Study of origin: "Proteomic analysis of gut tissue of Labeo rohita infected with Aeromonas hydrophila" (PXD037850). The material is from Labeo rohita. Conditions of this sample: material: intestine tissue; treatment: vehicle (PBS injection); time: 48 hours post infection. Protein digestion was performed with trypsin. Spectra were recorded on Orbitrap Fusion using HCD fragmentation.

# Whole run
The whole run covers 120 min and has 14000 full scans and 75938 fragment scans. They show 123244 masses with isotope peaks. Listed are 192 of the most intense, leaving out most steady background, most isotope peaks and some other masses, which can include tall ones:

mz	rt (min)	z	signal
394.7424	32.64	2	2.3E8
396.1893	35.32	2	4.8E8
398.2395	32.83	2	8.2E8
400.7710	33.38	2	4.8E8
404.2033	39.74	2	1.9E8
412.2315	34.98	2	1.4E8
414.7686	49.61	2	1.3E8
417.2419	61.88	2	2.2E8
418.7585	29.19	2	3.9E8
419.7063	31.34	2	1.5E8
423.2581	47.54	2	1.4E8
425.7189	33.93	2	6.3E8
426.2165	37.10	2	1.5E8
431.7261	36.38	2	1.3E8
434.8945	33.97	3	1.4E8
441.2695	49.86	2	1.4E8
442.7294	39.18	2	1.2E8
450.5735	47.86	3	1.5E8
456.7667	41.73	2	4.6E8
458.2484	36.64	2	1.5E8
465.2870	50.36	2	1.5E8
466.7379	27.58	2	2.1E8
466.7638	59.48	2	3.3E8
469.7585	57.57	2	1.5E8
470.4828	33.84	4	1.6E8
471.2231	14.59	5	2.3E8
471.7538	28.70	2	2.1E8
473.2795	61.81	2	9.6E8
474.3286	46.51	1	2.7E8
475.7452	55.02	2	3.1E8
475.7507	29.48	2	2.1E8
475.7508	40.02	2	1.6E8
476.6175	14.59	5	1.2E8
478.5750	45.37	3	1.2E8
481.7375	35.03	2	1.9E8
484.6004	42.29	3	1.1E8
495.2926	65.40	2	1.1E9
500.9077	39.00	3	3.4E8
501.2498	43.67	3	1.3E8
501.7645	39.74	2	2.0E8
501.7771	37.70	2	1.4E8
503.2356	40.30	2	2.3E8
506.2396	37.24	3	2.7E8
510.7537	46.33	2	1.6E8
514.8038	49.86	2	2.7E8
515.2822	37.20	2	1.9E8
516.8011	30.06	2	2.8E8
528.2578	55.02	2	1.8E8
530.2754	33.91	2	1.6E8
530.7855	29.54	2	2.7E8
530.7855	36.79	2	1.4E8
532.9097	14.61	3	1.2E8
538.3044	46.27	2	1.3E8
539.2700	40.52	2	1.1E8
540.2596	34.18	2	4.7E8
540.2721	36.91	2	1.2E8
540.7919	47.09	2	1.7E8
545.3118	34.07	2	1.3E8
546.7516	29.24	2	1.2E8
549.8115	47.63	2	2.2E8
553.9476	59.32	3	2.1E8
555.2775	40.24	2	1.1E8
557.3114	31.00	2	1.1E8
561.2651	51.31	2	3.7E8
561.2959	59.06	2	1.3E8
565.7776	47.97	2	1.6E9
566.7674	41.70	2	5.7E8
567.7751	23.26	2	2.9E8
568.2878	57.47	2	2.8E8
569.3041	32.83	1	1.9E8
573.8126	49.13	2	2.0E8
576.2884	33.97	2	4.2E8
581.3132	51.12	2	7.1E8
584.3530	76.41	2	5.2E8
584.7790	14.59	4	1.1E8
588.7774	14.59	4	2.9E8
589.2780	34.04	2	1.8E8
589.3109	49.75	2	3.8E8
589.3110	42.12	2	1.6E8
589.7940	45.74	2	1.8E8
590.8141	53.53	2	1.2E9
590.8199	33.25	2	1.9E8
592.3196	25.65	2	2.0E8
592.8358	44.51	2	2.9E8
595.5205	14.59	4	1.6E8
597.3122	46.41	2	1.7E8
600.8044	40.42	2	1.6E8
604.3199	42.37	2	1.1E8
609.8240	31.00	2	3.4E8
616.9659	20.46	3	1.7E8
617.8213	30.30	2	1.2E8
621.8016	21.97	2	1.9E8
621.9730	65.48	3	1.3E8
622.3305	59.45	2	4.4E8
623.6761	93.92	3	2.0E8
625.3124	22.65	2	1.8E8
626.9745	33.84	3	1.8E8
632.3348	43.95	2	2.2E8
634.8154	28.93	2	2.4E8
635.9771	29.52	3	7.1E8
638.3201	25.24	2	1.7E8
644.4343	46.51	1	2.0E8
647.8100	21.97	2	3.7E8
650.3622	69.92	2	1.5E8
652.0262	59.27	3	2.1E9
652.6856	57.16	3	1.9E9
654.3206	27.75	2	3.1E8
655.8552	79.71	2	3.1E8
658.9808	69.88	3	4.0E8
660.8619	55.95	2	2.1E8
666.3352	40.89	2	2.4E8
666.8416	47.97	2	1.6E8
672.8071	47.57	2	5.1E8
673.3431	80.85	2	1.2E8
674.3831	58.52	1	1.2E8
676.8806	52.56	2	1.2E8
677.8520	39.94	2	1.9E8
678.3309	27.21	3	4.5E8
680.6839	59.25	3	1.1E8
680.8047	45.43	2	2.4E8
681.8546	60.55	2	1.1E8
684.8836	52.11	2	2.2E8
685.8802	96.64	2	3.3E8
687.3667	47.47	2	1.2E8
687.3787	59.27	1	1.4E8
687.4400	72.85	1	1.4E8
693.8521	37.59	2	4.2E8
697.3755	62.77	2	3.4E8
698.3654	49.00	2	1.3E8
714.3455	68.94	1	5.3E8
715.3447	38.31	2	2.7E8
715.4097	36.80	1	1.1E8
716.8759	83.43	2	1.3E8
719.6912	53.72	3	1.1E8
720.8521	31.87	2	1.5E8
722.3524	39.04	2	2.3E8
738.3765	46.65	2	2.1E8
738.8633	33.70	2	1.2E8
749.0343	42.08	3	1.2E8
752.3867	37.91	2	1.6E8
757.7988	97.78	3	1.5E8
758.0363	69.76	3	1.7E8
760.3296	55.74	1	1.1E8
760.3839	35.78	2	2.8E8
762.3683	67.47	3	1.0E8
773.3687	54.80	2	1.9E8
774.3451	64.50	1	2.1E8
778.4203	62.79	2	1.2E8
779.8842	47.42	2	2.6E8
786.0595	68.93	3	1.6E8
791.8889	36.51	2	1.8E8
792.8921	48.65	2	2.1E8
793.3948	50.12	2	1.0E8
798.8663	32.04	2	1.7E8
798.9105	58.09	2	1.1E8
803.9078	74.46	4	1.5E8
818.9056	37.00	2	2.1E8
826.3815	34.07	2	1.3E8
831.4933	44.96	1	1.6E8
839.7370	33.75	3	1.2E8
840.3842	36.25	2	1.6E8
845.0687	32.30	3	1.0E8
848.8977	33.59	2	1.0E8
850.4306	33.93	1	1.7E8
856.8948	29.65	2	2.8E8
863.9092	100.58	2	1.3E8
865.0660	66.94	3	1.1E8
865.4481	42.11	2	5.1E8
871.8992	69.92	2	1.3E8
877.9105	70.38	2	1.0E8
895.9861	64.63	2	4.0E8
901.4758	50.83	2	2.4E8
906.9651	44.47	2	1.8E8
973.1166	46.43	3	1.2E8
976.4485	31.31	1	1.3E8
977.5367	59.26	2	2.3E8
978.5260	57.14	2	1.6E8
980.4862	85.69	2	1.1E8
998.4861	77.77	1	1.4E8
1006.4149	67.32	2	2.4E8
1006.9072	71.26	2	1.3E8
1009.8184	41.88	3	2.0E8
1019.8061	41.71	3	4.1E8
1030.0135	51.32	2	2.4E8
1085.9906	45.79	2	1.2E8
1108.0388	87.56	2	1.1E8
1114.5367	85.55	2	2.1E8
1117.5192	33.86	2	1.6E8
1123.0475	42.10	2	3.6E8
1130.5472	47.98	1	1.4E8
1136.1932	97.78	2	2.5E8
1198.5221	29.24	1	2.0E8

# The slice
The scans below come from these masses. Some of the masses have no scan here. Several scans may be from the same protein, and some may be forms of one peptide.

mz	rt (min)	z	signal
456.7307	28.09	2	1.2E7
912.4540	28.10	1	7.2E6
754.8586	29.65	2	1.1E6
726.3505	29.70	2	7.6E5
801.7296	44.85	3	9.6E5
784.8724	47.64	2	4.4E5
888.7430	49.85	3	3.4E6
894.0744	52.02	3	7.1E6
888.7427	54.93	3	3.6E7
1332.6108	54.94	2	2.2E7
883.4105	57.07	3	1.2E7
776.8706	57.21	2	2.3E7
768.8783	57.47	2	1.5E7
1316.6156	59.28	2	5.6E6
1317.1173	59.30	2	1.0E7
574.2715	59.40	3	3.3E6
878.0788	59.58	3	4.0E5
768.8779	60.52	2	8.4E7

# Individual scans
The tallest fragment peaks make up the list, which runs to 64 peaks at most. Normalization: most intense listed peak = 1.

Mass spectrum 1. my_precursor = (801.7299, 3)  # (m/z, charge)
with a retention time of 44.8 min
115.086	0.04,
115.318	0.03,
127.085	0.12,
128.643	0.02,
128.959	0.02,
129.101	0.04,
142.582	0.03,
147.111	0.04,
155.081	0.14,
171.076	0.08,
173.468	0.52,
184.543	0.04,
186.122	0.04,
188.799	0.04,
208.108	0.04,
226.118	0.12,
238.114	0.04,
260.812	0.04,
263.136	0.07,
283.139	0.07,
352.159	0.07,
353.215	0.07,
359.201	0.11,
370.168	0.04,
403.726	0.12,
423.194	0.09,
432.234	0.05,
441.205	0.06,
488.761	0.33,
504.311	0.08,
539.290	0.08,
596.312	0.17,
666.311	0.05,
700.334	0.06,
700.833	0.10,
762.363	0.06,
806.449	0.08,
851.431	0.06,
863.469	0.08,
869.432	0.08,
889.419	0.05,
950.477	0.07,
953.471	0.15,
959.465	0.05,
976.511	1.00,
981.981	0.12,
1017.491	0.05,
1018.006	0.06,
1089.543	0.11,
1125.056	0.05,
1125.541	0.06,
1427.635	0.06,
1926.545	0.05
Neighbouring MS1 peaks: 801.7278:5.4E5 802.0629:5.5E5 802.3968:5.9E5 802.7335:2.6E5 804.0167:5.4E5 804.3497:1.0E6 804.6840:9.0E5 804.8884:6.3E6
Matches: {"GPAGSAGPAGKDGM(ox)SGLP(ox)GPIGPP(ox)GPR": 0.65, "anything else": 0.35}
What each peak is: 127.085 a2; 155.081 b2; 171.076 P(ox)G internal; 186.122 GK internal; 208.108 b3-H2O; 226.118 b3; 283.139 b4; 352.159 b5-H2O; 370.168 b5; 403.726 y8++; 423.194 b6-H2O; 432.234 y9++; 441.205 b6; 488.761 y10++; 539.290 y5; 596.312 y6; 666.311 b9; 806.449 y8; 851.431 b11; 863.469 y9; 869.432 y18++; 953.471 y20++; 976.511 y10; 981.981 y21++; 1017.491 y22++; 1089.543 y24++; 1125.056 y25++; 1427.635 b17

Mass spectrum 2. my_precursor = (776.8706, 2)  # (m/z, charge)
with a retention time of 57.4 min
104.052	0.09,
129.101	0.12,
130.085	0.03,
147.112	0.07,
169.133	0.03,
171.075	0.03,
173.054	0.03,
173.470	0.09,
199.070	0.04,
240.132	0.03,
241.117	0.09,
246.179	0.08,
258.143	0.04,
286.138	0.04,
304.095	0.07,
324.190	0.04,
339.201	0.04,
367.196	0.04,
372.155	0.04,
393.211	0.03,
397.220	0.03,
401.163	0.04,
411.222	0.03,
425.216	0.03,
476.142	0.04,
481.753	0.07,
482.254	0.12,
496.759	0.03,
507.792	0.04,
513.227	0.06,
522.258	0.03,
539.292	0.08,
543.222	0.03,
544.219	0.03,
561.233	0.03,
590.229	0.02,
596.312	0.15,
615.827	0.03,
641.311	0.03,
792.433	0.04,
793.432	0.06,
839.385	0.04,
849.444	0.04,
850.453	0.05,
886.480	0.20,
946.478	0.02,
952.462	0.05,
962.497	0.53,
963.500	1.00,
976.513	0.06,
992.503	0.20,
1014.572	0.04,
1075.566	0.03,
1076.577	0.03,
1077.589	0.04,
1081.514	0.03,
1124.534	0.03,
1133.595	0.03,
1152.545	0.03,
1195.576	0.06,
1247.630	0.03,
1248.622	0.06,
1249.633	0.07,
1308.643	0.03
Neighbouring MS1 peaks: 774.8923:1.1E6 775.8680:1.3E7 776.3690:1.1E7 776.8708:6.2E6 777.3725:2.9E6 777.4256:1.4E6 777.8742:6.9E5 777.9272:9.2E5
Matches: {"DGMSGLP(ox)GP(ox)IGPP(ox)GPR": 0.30, "anything else": 0.70}
What each peak is: 104.052 imm. M; 173.054 b2; 304.095 b3; 425.216 y4-NH3; 496.759 y10++; 522.258 y5-NH3; 539.292 y5; 543.222 b6-H2O; 561.233 b6; 596.312 y6; 992.503 y10; 1249.633 y13

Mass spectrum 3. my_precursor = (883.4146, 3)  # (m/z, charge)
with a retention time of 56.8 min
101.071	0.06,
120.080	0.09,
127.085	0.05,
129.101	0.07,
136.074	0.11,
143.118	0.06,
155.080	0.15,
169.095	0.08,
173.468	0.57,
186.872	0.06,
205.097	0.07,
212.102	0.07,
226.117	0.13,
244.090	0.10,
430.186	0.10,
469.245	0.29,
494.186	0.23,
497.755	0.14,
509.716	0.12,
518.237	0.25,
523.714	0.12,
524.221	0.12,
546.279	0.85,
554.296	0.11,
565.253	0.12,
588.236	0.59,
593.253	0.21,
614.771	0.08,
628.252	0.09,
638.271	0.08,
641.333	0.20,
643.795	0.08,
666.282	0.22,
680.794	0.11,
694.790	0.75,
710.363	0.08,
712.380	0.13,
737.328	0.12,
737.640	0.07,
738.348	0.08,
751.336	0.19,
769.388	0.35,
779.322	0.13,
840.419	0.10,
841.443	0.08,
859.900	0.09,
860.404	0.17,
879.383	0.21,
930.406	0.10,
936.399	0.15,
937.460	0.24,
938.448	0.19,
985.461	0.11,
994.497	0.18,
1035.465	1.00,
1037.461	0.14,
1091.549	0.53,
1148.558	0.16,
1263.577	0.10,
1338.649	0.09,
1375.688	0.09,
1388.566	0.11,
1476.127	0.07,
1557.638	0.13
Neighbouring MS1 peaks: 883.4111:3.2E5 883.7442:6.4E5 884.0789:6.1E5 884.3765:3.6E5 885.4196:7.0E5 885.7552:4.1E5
Matches: {"GFTGMQGPPGPP(ox)GSSGEPGPAGASGPAGPR": 0.65, "GFTGM(ox)QGPPGPPGSSGEPGPAGASGPAGPR": 0.15, "anything else": 0.20}
What each peak is for the leading candidate: 101.071 imm. Q; 120.080 imm. F; 205.097 b2; 226.117 GPA internal; 469.245 y11++; 497.755 y12++; 546.279 y13++; 554.296 y6; 641.333 y7; 712.380 y8; 769.388 y9; 840.419 y10; 859.900 y20++; 860.404 y20++ M+1; 930.406 b10; 937.460 y11; 985.461 y23++; 994.497 y12; 1091.549 y13; 1557.638 b17

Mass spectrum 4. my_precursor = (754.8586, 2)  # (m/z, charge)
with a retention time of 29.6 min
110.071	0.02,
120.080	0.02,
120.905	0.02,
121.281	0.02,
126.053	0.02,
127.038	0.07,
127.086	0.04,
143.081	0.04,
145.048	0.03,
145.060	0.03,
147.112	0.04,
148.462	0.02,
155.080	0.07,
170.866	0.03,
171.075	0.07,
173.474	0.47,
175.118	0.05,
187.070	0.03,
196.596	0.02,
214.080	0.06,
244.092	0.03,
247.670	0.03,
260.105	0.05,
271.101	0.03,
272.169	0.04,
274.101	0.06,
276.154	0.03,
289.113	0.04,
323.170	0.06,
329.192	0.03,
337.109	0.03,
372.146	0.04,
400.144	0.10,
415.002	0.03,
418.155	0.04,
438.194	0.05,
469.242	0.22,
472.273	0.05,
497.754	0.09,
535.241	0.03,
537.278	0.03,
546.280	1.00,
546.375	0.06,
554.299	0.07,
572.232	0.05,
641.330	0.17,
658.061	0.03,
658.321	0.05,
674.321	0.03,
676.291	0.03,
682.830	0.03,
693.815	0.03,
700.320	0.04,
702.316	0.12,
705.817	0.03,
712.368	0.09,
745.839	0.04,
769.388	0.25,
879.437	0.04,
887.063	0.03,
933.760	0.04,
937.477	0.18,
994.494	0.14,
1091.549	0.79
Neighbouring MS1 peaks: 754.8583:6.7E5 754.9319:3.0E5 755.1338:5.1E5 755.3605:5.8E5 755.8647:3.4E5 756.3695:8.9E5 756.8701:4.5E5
Matches: {"GSSGEPGPAGASGPAGPR": 0.99}
What each peak is: 127.086 PG-CO internal; 145.060 b2; 155.080 PG internal; 175.118 y1; 187.070 GE internal; 214.080 b3-H2O; 271.101 b4-H2O; 272.169 y2; 274.101 SGE internal; 289.113 b4; 323.170 PGPA internal; 329.192 y3; 400.144 b5-H2O; 418.155 b5; 469.242 y11++; 497.754 y12++; 537.278 y6-NH3; 546.280 y13++; 554.299 y6; 572.232 b7; 641.330 y7; 674.321 y16-NH3++; 682.830 y16++; 712.368 y8; 745.839 precursor-H2O++; 769.388 y9; 937.477 y11; 994.494 y12; 1091.549 y13

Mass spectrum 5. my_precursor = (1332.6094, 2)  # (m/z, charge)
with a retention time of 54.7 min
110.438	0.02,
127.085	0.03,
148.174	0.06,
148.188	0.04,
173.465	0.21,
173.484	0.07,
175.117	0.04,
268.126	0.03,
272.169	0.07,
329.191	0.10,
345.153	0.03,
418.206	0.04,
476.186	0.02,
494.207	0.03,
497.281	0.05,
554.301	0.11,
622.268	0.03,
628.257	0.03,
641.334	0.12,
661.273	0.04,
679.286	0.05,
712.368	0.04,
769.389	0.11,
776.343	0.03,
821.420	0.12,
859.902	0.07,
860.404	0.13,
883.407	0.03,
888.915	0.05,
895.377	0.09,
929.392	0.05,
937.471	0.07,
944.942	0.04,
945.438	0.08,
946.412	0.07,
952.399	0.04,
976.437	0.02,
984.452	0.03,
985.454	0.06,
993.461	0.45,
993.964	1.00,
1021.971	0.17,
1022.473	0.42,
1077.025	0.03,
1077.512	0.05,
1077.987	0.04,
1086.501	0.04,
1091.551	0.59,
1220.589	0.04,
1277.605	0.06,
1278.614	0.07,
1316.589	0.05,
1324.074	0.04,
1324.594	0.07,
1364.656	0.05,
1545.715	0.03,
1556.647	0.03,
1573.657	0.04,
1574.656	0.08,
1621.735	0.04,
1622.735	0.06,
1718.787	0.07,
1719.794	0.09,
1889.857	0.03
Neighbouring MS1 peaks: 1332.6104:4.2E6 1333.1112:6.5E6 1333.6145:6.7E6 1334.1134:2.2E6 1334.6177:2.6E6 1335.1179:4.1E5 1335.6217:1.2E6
Compared with scan 4, this peptide measures about 1155.50 Da heavier. The peaks in common include scan 4's y2, y3, y6, y7, y8, y9, y11 and y13. Moved by the same mass: that scan's b5 to 1573.657 (b17 here).
Matches: {"GFTGMQGPP(ox)GPP(ox)GSSGEPGPAGASGPAGPR": 0.70, "anything else": 0.30}
What each peak is: 175.117 y1; 268.126 GPP(ox) internal; 272.169 y2; 329.191 y3; 345.153 b4-H2O; 476.186 b5-H2O; 494.207 b5; 497.281 y5; 554.301 y6; 622.268 b6; 641.334 y7; 661.273 b7-H2O; 679.286 b7; 712.368 y8; 769.389 y9; 776.343 b8; 859.902 y20++; 860.404 y20++ M+1; 929.392 b10-NH3; 937.471 y11; 944.942 y22++; 945.438 y22++ M+1; 946.412 b10; 984.452 y23-H2O++; 993.461 y23++; 993.964 y23++ M+1; 1021.971 y24++; 1077.025 y25-H2O++; 1077.512 y25-NH3++; 1091.551 y13; 1220.589 y14; 1277.605 y15; 1278.614 y15 M+1; 1324.074 precursor-NH3++; 1364.656 y16; 1556.647 b17-NH3; 1573.657 b17; 1621.735 y19; 1622.735 y19 M+1; 1718.787 y20; 1719.794 y20 M+1

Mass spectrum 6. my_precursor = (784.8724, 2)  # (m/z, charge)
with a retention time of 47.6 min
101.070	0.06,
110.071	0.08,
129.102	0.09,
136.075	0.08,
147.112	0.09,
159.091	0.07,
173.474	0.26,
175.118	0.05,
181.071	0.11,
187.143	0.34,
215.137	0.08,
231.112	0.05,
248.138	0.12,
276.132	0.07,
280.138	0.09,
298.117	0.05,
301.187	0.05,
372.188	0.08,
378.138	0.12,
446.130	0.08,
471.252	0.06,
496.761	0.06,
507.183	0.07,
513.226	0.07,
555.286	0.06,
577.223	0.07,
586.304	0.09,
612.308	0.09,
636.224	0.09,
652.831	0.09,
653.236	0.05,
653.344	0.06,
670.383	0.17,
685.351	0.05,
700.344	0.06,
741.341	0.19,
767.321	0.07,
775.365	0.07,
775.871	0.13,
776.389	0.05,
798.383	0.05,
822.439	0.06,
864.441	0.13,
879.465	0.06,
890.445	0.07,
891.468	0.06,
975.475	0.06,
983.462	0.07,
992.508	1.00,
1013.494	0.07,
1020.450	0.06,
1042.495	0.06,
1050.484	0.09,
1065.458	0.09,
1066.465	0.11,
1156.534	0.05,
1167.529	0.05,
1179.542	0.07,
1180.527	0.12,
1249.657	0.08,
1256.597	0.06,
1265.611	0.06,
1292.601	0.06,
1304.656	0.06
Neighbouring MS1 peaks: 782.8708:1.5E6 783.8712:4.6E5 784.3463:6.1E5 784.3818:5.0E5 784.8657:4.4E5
Matches: {"DGM(ox)SGLP(ox)GPIGP(ox)P(ox)GPR": 0.20, "DGM(ox)SGLP(ox)GPIGPP(ox)GP(ox)R": 0.20, "anything else": 0.60}
What each peak is for the leading candidate: 175.118 y1; 446.130 b5-H2O; 496.761 y10++; 513.226 b6-CH4SO; 555.286 y5; 577.223 b6; 612.308 y6; 775.871 precursor-H2O++; 822.439 y8; 879.465 y9; 975.475 y10-NH3; 992.508 y10; 1249.657 y13

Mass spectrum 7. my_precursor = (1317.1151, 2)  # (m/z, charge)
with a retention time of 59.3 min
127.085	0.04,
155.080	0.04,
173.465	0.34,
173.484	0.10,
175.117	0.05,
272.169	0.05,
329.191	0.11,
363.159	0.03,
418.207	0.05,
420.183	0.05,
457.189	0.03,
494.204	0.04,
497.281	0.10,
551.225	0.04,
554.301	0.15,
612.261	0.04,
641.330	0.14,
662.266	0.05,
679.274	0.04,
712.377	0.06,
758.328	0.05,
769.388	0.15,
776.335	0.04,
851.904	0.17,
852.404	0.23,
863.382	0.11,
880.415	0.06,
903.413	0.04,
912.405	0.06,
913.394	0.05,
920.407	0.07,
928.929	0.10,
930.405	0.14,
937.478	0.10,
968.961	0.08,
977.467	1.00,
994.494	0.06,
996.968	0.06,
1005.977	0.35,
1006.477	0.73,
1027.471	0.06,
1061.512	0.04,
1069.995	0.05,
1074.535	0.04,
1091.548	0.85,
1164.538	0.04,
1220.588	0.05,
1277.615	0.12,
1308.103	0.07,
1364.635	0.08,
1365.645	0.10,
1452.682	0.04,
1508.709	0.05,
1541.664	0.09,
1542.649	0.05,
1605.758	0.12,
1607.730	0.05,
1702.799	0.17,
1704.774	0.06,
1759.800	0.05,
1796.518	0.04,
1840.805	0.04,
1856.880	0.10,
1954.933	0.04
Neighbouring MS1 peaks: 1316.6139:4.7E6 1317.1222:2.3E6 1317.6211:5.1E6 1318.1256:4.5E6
Matches: {"GFTGMQGPPGPPGSSGEPGPAGASGPAGPR isolated at M+1": 0.99}
What each peak is: 127.085 GP-CO internal; 155.080 GP internal; 175.117 y1; 272.169 y2; 329.191 y3; 363.159 b4; 494.204 b5; 497.281 y5; 554.301 y6; 641.330 y7; 679.274 b7; 712.377 y8; 758.328 b8-H2O; 769.388 y9; 776.335 b8; 851.904 y20++; 852.404 y20++ M+1; 880.415 y21++; 912.405 b10-H2O; 928.929 y22++; 930.405 b10; 937.478 y11; 968.961 y23-NH3++; 977.467 y23++; 994.494 y12; 996.968 y24-H2O++; 1005.977 y24++; 1006.477 y24++ M+1; 1027.471 b11; 1069.995 y25++; 1074.535 y13-NH3; 1091.548 y13; 1220.588 y14; 1277.615 y15; 1308.103 precursor-NH3++; 1364.635 y16; 1365.645 y16 M+1; 1508.709 y18; 1541.664 b17; 1605.758 y19; 1702.799 y20; 1759.800 y21; 1856.880 y22

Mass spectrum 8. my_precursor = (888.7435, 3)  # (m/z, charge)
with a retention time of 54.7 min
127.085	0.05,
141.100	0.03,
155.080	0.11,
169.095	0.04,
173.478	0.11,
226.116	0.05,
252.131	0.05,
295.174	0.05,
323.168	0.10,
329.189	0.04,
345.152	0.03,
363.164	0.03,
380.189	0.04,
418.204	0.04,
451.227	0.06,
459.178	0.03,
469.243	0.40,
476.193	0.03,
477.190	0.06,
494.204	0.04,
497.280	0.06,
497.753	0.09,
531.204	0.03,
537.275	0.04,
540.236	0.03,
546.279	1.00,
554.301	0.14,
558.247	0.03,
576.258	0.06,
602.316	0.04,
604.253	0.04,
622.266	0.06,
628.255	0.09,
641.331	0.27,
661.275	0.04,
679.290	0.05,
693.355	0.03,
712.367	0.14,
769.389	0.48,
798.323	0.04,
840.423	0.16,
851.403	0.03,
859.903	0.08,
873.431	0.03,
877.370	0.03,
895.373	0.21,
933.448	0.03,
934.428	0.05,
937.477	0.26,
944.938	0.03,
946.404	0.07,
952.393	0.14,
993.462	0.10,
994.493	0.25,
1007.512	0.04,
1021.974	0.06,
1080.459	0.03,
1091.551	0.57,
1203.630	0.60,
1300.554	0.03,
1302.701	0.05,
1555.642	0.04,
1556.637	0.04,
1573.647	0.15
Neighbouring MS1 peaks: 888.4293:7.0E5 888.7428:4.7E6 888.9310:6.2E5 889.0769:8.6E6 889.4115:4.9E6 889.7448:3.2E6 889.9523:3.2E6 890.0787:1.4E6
Compared with scan 4, this peptide measures about 1155.51 Da heavier. Recurring here: that scan's y8, y9, y11, y11++, y12, y12++, y13 and y13++. Moved by the same mass: scan 4's b2 to 1300.554 (b14 here), b5 to 1573.647 (b17 here).
Matches: {"GFTGMQGPP(ox)GPP(ox)GSSGEPGPAGASGPAGPR": 0.70, "anything else": 0.30}
What each peak is: 127.085 GP-CO internal; 141.100 PA-CO internal; 155.080 GP internal; 169.095 PA internal; 226.116 GPA internal; 252.131 PGP internal; 323.168 PGPA internal; 329.189 y3; 345.152 b4-H2O; 363.164 b4; 380.189 PGPAG internal; 451.227 PGPAGA internal; 469.243 y11++; 476.193 b5-H2O; 494.204 b5; 497.280 y5; 497.753 y12++; 531.204 P(ox)GSSGE internal; 537.275 y6-NH3; 546.279 y13++; 554.301 y6; 604.253 b6-H2O; 622.266 b6; 641.331 y7; 661.275 b7-H2O; 712.367 y8; 769.389 y9; 840.423 y10; 859.903 y20++; 937.477 y11; 944.938 y22++; 946.404 b10; 993.462 y23++; 994.493 y12; 1021.974 y24++; 1091.551 y13; 1300.554 b14; 1555.642 b17-H2O; 1556.637 b17-H2O M+1; 1573.647 b17

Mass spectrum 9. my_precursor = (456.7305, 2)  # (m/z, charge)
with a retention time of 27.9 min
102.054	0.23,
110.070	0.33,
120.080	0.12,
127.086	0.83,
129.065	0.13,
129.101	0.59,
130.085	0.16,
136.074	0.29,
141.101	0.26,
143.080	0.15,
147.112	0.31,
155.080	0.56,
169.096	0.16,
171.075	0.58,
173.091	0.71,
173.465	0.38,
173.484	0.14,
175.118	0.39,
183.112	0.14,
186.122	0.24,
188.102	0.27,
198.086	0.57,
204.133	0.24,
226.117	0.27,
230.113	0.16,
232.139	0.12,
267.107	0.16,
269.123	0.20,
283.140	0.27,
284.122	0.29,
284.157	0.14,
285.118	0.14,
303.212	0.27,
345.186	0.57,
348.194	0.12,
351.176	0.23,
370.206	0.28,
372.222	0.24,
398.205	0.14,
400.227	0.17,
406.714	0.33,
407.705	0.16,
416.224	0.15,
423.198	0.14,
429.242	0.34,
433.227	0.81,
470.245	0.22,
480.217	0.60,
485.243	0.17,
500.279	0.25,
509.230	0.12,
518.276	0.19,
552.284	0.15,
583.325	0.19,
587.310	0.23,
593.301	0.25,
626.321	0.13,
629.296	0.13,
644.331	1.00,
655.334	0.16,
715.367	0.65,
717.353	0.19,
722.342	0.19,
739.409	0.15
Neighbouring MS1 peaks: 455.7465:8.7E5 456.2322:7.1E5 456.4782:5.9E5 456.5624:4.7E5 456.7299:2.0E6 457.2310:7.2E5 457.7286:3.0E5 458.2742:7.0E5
Matches: {"(carb)-GPAGSAGPAGK": 0.85, "anything else": 0.15}
What each peak is: 129.101 y1-H2O; 130.085 y1-NH3; 147.112 y1; 186.122 y2-H2O; 198.086 b2; 204.133 y2; 226.117 PAG internal; 269.123 b3; 283.140 GPAG internal; 372.222 y4; 398.205 y10-NH3++; 406.714 y10++; 429.242 y5; 500.279 y6; 587.310 y7; 626.321 y8-H2O; 644.331 y8; 715.367 y9

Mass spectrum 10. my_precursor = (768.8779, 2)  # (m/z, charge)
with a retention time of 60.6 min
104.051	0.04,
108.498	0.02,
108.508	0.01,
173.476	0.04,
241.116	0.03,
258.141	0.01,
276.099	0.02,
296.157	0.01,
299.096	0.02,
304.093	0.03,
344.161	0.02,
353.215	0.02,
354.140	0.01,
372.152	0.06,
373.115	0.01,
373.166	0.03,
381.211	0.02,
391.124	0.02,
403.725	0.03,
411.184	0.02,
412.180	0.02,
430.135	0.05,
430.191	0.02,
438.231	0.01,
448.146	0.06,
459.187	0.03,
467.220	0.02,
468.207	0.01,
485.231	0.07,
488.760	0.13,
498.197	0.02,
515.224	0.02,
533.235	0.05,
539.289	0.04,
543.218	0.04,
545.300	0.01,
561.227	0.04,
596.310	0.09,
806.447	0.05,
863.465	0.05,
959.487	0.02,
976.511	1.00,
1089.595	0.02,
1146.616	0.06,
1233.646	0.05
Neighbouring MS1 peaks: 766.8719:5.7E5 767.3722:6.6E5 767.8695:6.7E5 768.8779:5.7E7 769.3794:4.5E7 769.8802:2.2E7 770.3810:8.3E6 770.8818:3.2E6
Matches: {"DGMSGLP(ox)GPIGPP(ox)GPR": 0.65, "anything else": 0.35}
What each peak is: 104.051 imm. M; 258.141 SGL internal; 276.099 a3; 304.093 b3; 373.115 b4-H2O; 381.211 LP(ox)GP internal; 391.124 b4; 403.725 y8++; 430.135 b5-H2O; 438.231 P(ox)GPIG internal; 448.146 b5; 488.760 y10++; 533.235 a6; 539.289 y5; 543.218 b6-H2O; 545.300 y11++; 561.227 b6; 596.310 y6; 806.447 y8; 863.465 y9; 959.487 y10-NH3; 976.511 y10; 1089.595 y11; 1146.616 y12; 1233.646 y13

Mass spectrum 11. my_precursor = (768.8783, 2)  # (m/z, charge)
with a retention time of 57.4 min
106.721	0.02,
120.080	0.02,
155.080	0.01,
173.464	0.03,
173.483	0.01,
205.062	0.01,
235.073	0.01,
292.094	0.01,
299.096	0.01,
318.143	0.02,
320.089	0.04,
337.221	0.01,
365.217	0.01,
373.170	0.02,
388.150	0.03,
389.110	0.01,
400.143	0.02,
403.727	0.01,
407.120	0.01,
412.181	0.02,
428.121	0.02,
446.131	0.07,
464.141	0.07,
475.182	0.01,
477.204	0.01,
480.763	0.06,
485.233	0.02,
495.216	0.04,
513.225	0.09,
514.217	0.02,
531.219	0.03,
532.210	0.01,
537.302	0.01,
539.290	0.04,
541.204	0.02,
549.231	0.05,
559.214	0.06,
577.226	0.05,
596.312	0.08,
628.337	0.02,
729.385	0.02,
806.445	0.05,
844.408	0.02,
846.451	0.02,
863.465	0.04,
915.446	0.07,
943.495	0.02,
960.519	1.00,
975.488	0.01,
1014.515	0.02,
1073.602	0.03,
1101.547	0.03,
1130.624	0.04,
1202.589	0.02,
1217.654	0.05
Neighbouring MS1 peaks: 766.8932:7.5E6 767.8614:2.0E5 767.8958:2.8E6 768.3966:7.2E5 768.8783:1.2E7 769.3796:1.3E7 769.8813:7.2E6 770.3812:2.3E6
Matches: {"DGM(ox)SGLPGPIGPP(ox)GPR": 0.65, "anything else": 0.35}
What each peak is: 155.080 PG internal; 205.062 GM(ox) internal; 235.073 M(ox)S internal; 292.094 a3; 320.089 b3; 365.217 LPGP internal; 389.110 b4-H2O; 400.143 b5-CH4SO; 403.727 y8++; 407.120 b4; 446.131 b5-H2O; 464.141 b5; 480.763 y10++; 513.225 b6-CH4SO; 537.302 y11++; 539.290 y5; 549.231 a6; 559.214 b6-H2O; 577.226 b6; 596.312 y6; 806.445 y8; 863.465 y9; 943.495 y10-NH3; 960.519 y10; 1073.602 y11; 1130.624 y12; 1217.654 y13

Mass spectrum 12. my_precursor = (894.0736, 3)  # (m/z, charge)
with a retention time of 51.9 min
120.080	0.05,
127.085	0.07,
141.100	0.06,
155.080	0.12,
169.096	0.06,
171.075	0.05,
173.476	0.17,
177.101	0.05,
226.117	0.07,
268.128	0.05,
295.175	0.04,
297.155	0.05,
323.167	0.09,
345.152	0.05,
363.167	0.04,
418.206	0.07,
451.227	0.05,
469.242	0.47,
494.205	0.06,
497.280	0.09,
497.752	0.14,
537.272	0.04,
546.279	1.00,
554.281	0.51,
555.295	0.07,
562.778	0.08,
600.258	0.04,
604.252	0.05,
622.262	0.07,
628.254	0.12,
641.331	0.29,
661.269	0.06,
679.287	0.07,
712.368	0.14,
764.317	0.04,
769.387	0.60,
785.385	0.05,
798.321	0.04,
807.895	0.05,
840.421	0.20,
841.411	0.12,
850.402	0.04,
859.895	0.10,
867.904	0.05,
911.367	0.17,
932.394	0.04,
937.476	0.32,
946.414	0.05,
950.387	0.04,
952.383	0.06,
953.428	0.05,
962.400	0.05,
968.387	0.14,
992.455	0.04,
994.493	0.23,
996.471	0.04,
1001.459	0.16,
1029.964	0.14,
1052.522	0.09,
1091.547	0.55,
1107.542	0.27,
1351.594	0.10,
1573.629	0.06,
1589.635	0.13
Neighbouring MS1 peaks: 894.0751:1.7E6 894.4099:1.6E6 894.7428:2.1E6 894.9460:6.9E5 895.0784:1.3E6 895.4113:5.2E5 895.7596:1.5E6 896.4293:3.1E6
Matches: {"GFTGMQGP(ox)P(ox)GPP(ox)GSSGEPGPAGASGPAGPR": 0.20, "GFTGMQGPP(ox)GP(ox)P(ox)GSSGEPGPAGASGPAGPR": 0.10, "GFTGMQGPP(ox)GPP(ox)GSSGEP(ox)GPAGASGPAGPR": 0.05, "anything else": 0.65}
What each peak is for the leading candidate: 120.080 imm. F; 127.085 GP-CO internal; 141.100 PA-CO internal; 155.080 GP internal; 169.096 PA internal; 171.075 GP(ox) internal; 177.101 a2; 226.117 GPA internal; 268.128 P(ox)GP internal; 297.155 PAGA internal; 323.167 PGPA internal; 345.152 b4-H2O; 363.167 b4; 451.227 PGPAGA internal; 469.242 y11++; 494.205 b5; 497.280 y5; 497.752 y12++; 537.272 y6-NH3; 546.279 y13++; 604.252 b6-H2O; 622.262 b6; 641.331 y7; 661.269 b7-H2O; 679.287 b7; 712.368 y8; 769.387 y9; 840.421 y10; 859.895 y20++; 937.476 y11; 962.400 b10; 992.455 y23-H2O++; 994.493 y12; 1001.459 y23++; 1029.964 y24++; 1091.547 y13; 1589.635 b17

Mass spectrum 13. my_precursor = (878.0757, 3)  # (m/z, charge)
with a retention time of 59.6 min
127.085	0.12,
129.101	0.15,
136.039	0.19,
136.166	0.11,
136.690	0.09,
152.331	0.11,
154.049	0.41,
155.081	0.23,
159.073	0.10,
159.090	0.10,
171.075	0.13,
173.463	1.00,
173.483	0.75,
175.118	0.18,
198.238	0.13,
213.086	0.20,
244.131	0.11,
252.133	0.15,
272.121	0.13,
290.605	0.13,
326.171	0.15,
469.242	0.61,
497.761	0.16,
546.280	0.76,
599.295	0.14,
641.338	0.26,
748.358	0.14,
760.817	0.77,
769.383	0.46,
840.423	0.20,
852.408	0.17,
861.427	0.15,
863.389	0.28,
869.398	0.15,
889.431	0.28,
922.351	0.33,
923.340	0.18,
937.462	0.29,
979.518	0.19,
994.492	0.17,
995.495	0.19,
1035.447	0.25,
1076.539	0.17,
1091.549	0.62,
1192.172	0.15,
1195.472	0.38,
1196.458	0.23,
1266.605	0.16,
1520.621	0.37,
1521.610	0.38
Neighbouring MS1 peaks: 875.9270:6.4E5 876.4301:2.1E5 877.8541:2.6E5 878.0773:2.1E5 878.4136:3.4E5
Compared with scan 4, this peptide measures about 1123.50 Da heavier. Shared peaks include that scan's y7, y9, y11, y11++, y12, y12++, y13 and y13++.
Matches: {"GFTGMQGPPGPPGSSGEPGPAGASGPAGPR": 0.60, "anything else": 0.40}
What each peak is: 175.118 y1; 252.133 GPP internal; 469.242 y11++; 497.761 y12++; 546.280 y13++; 641.338 y7; 769.383 y9; 840.423 y10; 937.462 y11; 994.492 y12; 995.495 y12 M+1; 1091.549 y13

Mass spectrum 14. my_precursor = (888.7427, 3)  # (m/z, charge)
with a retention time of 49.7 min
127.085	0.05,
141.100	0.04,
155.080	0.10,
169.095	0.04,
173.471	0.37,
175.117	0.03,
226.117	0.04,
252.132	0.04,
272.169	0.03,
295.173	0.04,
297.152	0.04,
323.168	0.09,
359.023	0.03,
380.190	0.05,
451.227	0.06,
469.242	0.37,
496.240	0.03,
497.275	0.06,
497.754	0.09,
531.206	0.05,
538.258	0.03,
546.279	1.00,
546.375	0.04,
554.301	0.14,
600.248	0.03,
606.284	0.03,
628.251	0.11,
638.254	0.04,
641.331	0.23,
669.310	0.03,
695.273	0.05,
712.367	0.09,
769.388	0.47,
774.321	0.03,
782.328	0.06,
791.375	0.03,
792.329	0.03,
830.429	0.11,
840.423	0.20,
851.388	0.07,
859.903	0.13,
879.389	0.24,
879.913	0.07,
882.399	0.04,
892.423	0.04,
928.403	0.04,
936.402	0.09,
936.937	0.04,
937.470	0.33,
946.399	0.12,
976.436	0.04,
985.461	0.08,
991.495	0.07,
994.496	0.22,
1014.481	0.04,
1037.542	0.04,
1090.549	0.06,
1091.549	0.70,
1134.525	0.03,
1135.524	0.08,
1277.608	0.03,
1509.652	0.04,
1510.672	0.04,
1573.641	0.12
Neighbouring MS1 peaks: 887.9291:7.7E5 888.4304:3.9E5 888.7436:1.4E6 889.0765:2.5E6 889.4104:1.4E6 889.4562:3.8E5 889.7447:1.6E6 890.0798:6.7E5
Against scan 4, this peptide measures about 1155.50 Da heavier. Recurring here: that scan's y8, y9, y11, y11++, y12, y12++, y13 and y13++. Moved by the same mass: scan 4's b5 to 1573.641 (b17 here).
Matches: {"GFTGM(ox)QGPPGPP(ox)GSSGEPGPAGASGPAGPR": 0.65, "anything else": 0.35}
What each peak is: 127.085 GP-CO internal; 141.100 PA-CO internal; 155.080 GP internal; 169.095 PA internal; 175.117 y1; 226.117 GPA internal; 252.132 GPP internal; 272.169 y2; 297.152 PAGA internal; 323.168 PGPA internal; 380.190 QGPP internal; 451.227 PGPAGA internal; 469.242 y11++; 497.275 y5; 497.754 y12++; 546.279 y13++; 554.301 y6; 638.254 b6; 641.331 y7; 695.273 b7; 712.367 y8; 769.388 y9; 774.321 b8-H2O; 792.329 b8; 840.423 y10; 851.388 y20-NH3++; 859.903 y20++; 882.399 b10-CH4SO; 936.937 y22++; 937.470 y11; 946.399 b10; 985.461 y23++; 994.496 y12; 1091.549 y13; 1277.608 y15; 1509.652 b17-CH4SO; 1573.641 b17

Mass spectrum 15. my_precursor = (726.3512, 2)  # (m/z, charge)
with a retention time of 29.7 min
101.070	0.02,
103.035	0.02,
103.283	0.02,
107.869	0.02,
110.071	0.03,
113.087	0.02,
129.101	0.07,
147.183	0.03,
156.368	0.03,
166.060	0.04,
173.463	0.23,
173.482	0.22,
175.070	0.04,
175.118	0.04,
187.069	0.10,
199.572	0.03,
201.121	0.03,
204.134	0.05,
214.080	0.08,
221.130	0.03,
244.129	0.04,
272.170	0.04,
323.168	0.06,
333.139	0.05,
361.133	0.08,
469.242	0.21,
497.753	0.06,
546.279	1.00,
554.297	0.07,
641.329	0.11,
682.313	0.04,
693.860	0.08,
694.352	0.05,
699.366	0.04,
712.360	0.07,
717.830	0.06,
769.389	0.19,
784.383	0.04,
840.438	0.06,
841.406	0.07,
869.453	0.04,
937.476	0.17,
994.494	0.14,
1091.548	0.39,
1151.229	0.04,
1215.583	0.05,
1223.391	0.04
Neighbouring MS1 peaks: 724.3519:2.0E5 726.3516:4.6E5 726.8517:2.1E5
Compared with scan 4, this peptide measures about 57.01 Da lighter. The peaks in common include scan 4's y8, y9, y11, y11++, y12, y12++, y13 and y13++. Shifted by that mass: scan 4's b5 to 361.133 (b4 here).
Matches: {"SSGEPGPAGASGPAGPR": 0.99}
What each peak is: 175.070 b2; 175.118 y1; 187.069 GE internal; 214.080 b3-H2O; 272.170 y2; 323.168 PGPA internal; 333.139 a4; 361.133 b4; 469.242 y11++; 497.753 y12++; 546.279 y13++; 554.297 y6; 641.329 y7; 694.352 y8-H2O; 712.360 y8; 717.830 precursor-NH3++; 769.389 y9; 937.476 y11; 994.494 y12; 1091.548 y13

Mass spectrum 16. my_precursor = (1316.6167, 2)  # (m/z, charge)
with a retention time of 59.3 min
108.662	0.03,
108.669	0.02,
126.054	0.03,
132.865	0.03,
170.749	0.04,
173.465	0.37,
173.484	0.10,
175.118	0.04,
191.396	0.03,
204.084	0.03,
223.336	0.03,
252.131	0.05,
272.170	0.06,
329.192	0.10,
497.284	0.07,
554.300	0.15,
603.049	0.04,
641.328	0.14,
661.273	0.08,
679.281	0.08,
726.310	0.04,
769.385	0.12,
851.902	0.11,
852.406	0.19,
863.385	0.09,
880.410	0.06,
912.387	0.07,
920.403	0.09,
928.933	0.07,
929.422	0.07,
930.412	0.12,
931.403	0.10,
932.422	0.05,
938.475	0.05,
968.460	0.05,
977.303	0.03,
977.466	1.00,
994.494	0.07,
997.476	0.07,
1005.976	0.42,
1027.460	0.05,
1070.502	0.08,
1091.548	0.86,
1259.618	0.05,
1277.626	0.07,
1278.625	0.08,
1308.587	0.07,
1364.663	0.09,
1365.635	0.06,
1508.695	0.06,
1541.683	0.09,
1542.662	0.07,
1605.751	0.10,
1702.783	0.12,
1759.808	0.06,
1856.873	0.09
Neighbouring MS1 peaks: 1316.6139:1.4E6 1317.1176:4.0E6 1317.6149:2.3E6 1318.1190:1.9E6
Relative to scan 4, this peptide measures about 1123.52 Da heavier. The peaks in common include that scan's y1, y2, y3, y6, y7, y9, y12 and y13. Shifted by that mass: that scan's b5 to 1541.683 (b17 here).
Matches: {"GFTGMQGPPGPPGSSGEPGPAGASGPAGPR": 0.99}
What each peak is: 175.118 y1; 252.131 GPP internal; 272.170 y2; 329.192 y3; 497.284 y5; 554.300 y6; 641.328 y7; 661.273 b7-H2O; 679.281 b7; 769.385 y9; 851.902 y20++; 852.406 y20++ M+1; 880.410 y21++; 912.387 b10-H2O; 928.933 y22++; 930.412 b10; 968.460 y23-H2O++; 977.466 y23++; 994.494 y12; 997.476 y24-NH3++; 1005.976 y24++; 1027.460 b11; 1091.548 y13; 1259.618 y15-H2O; 1277.626 y15; 1278.625 y15 M+1; 1364.663 y16; 1508.695 y18; 1541.683 b17; 1605.751 y19; 1702.783 y20; 1759.808 y21; 1856.873 y22

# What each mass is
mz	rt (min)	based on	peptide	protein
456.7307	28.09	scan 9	(carb)-GPAGSAGPAGK	Collagen alpha-1(I) chain (A0ABQ8MUG8)
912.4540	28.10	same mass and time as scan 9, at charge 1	(carb)-GPAGSAGPAGK	Collagen alpha-1(I) chain (A0ABQ8MUG8)
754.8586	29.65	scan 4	GSSGEPGPAGASGPAGPR	Collagen alpha-1(I) chain (A0ABQ8MUG8)
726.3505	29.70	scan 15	SSGEPGPAGASGPAGPR	Collagen alpha-1(I) chain (A0ABQ8MUG8)
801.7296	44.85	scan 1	GPAGSAGPAGKDGM(ox)SGLP(ox)GPIGPP(ox)GPR (uncertain)	Collagen alpha-1(I) chain (A0ABQ8MUG8), if the peptide is right
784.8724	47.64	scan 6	DGM(ox)SGLP(ox)GPIGP(ox)P(ox)GPR (only a guess)	Collagen alpha-1(I) chain (A0ABQ8MUG8), if the peptide is right
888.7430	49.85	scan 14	GFTGM(ox)QGPPGPP(ox)GSSGEPGPAGASGPAGPR (uncertain)	Collagen alpha-1(I) chain (A0ABQ8MUG8), if the peptide is right
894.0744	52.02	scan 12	GFTGMQGP(ox)P(ox)GPP(ox)GSSGEPGPAGASGPAGPR (only a guess)	Collagen alpha-1(I) chain (A0ABQ8MUG8), if the peptide is right
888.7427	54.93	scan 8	GFTGMQGPP(ox)GPP(ox)GSSGEPGPAGASGPAGPR (uncertain)	Collagen alpha-1(I) chain (A0ABQ8MUG8), if the peptide is right
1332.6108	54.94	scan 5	GFTGMQGPP(ox)GPP(ox)GSSGEPGPAGASGPAGPR (uncertain)	Collagen alpha-1(I) chain (A0ABQ8MUG8), if the peptide is right
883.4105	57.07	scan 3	GFTGMQGPPGPP(ox)GSSGEPGPAGASGPAGPR (site uncertain)	Collagen alpha-1(I) chain (A0ABQ8MUG8)
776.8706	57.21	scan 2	DGMSGLP(ox)GP(ox)IGPP(ox)GPR (only a guess)	Collagen alpha-1(I) chain (A0ABQ8MUG8), if the peptide is right
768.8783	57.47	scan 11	DGM(ox)SGLPGPIGPP(ox)GPR (uncertain)	Collagen alpha-1(I) chain (A0ABQ8MUG8), if the peptide is right
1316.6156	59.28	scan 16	GFTGMQGPPGPPGSSGEPGPAGASGPAGPR	Collagen alpha-1(I) chain (A0ABQ8MUG8)
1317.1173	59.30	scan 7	GFTGMQGPPGPPGSSGEPGPAGASGPAGPR isolated at M+1	Collagen alpha-1(I) chain (A0ABQ8MUG8)
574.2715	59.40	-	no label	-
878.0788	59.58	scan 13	GFTGMQGPPGPPGSSGEPGPAGASGPAGPR (uncertain)	Collagen alpha-1(I) chain (A0ABQ8MUG8), if the peptide is right
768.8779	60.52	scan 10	DGMSGLP(ox)GPIGPP(ox)GPR (uncertain)	Collagen alpha-1(I) chain (A0ABQ8MUG8), if the peptide is right

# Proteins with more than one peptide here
- Scans 3, 4, 7, 9, 15 and 16: 4 peptides of Collagen alpha-1(I) chain (H4Q32_010349, A0ABQ8MUG8). These scans cover residues 1111-1151 of its 1462 residues. Scans 1, 2, 5, 6, 8, 10, 11, 12, 13 and 14 may belong here too.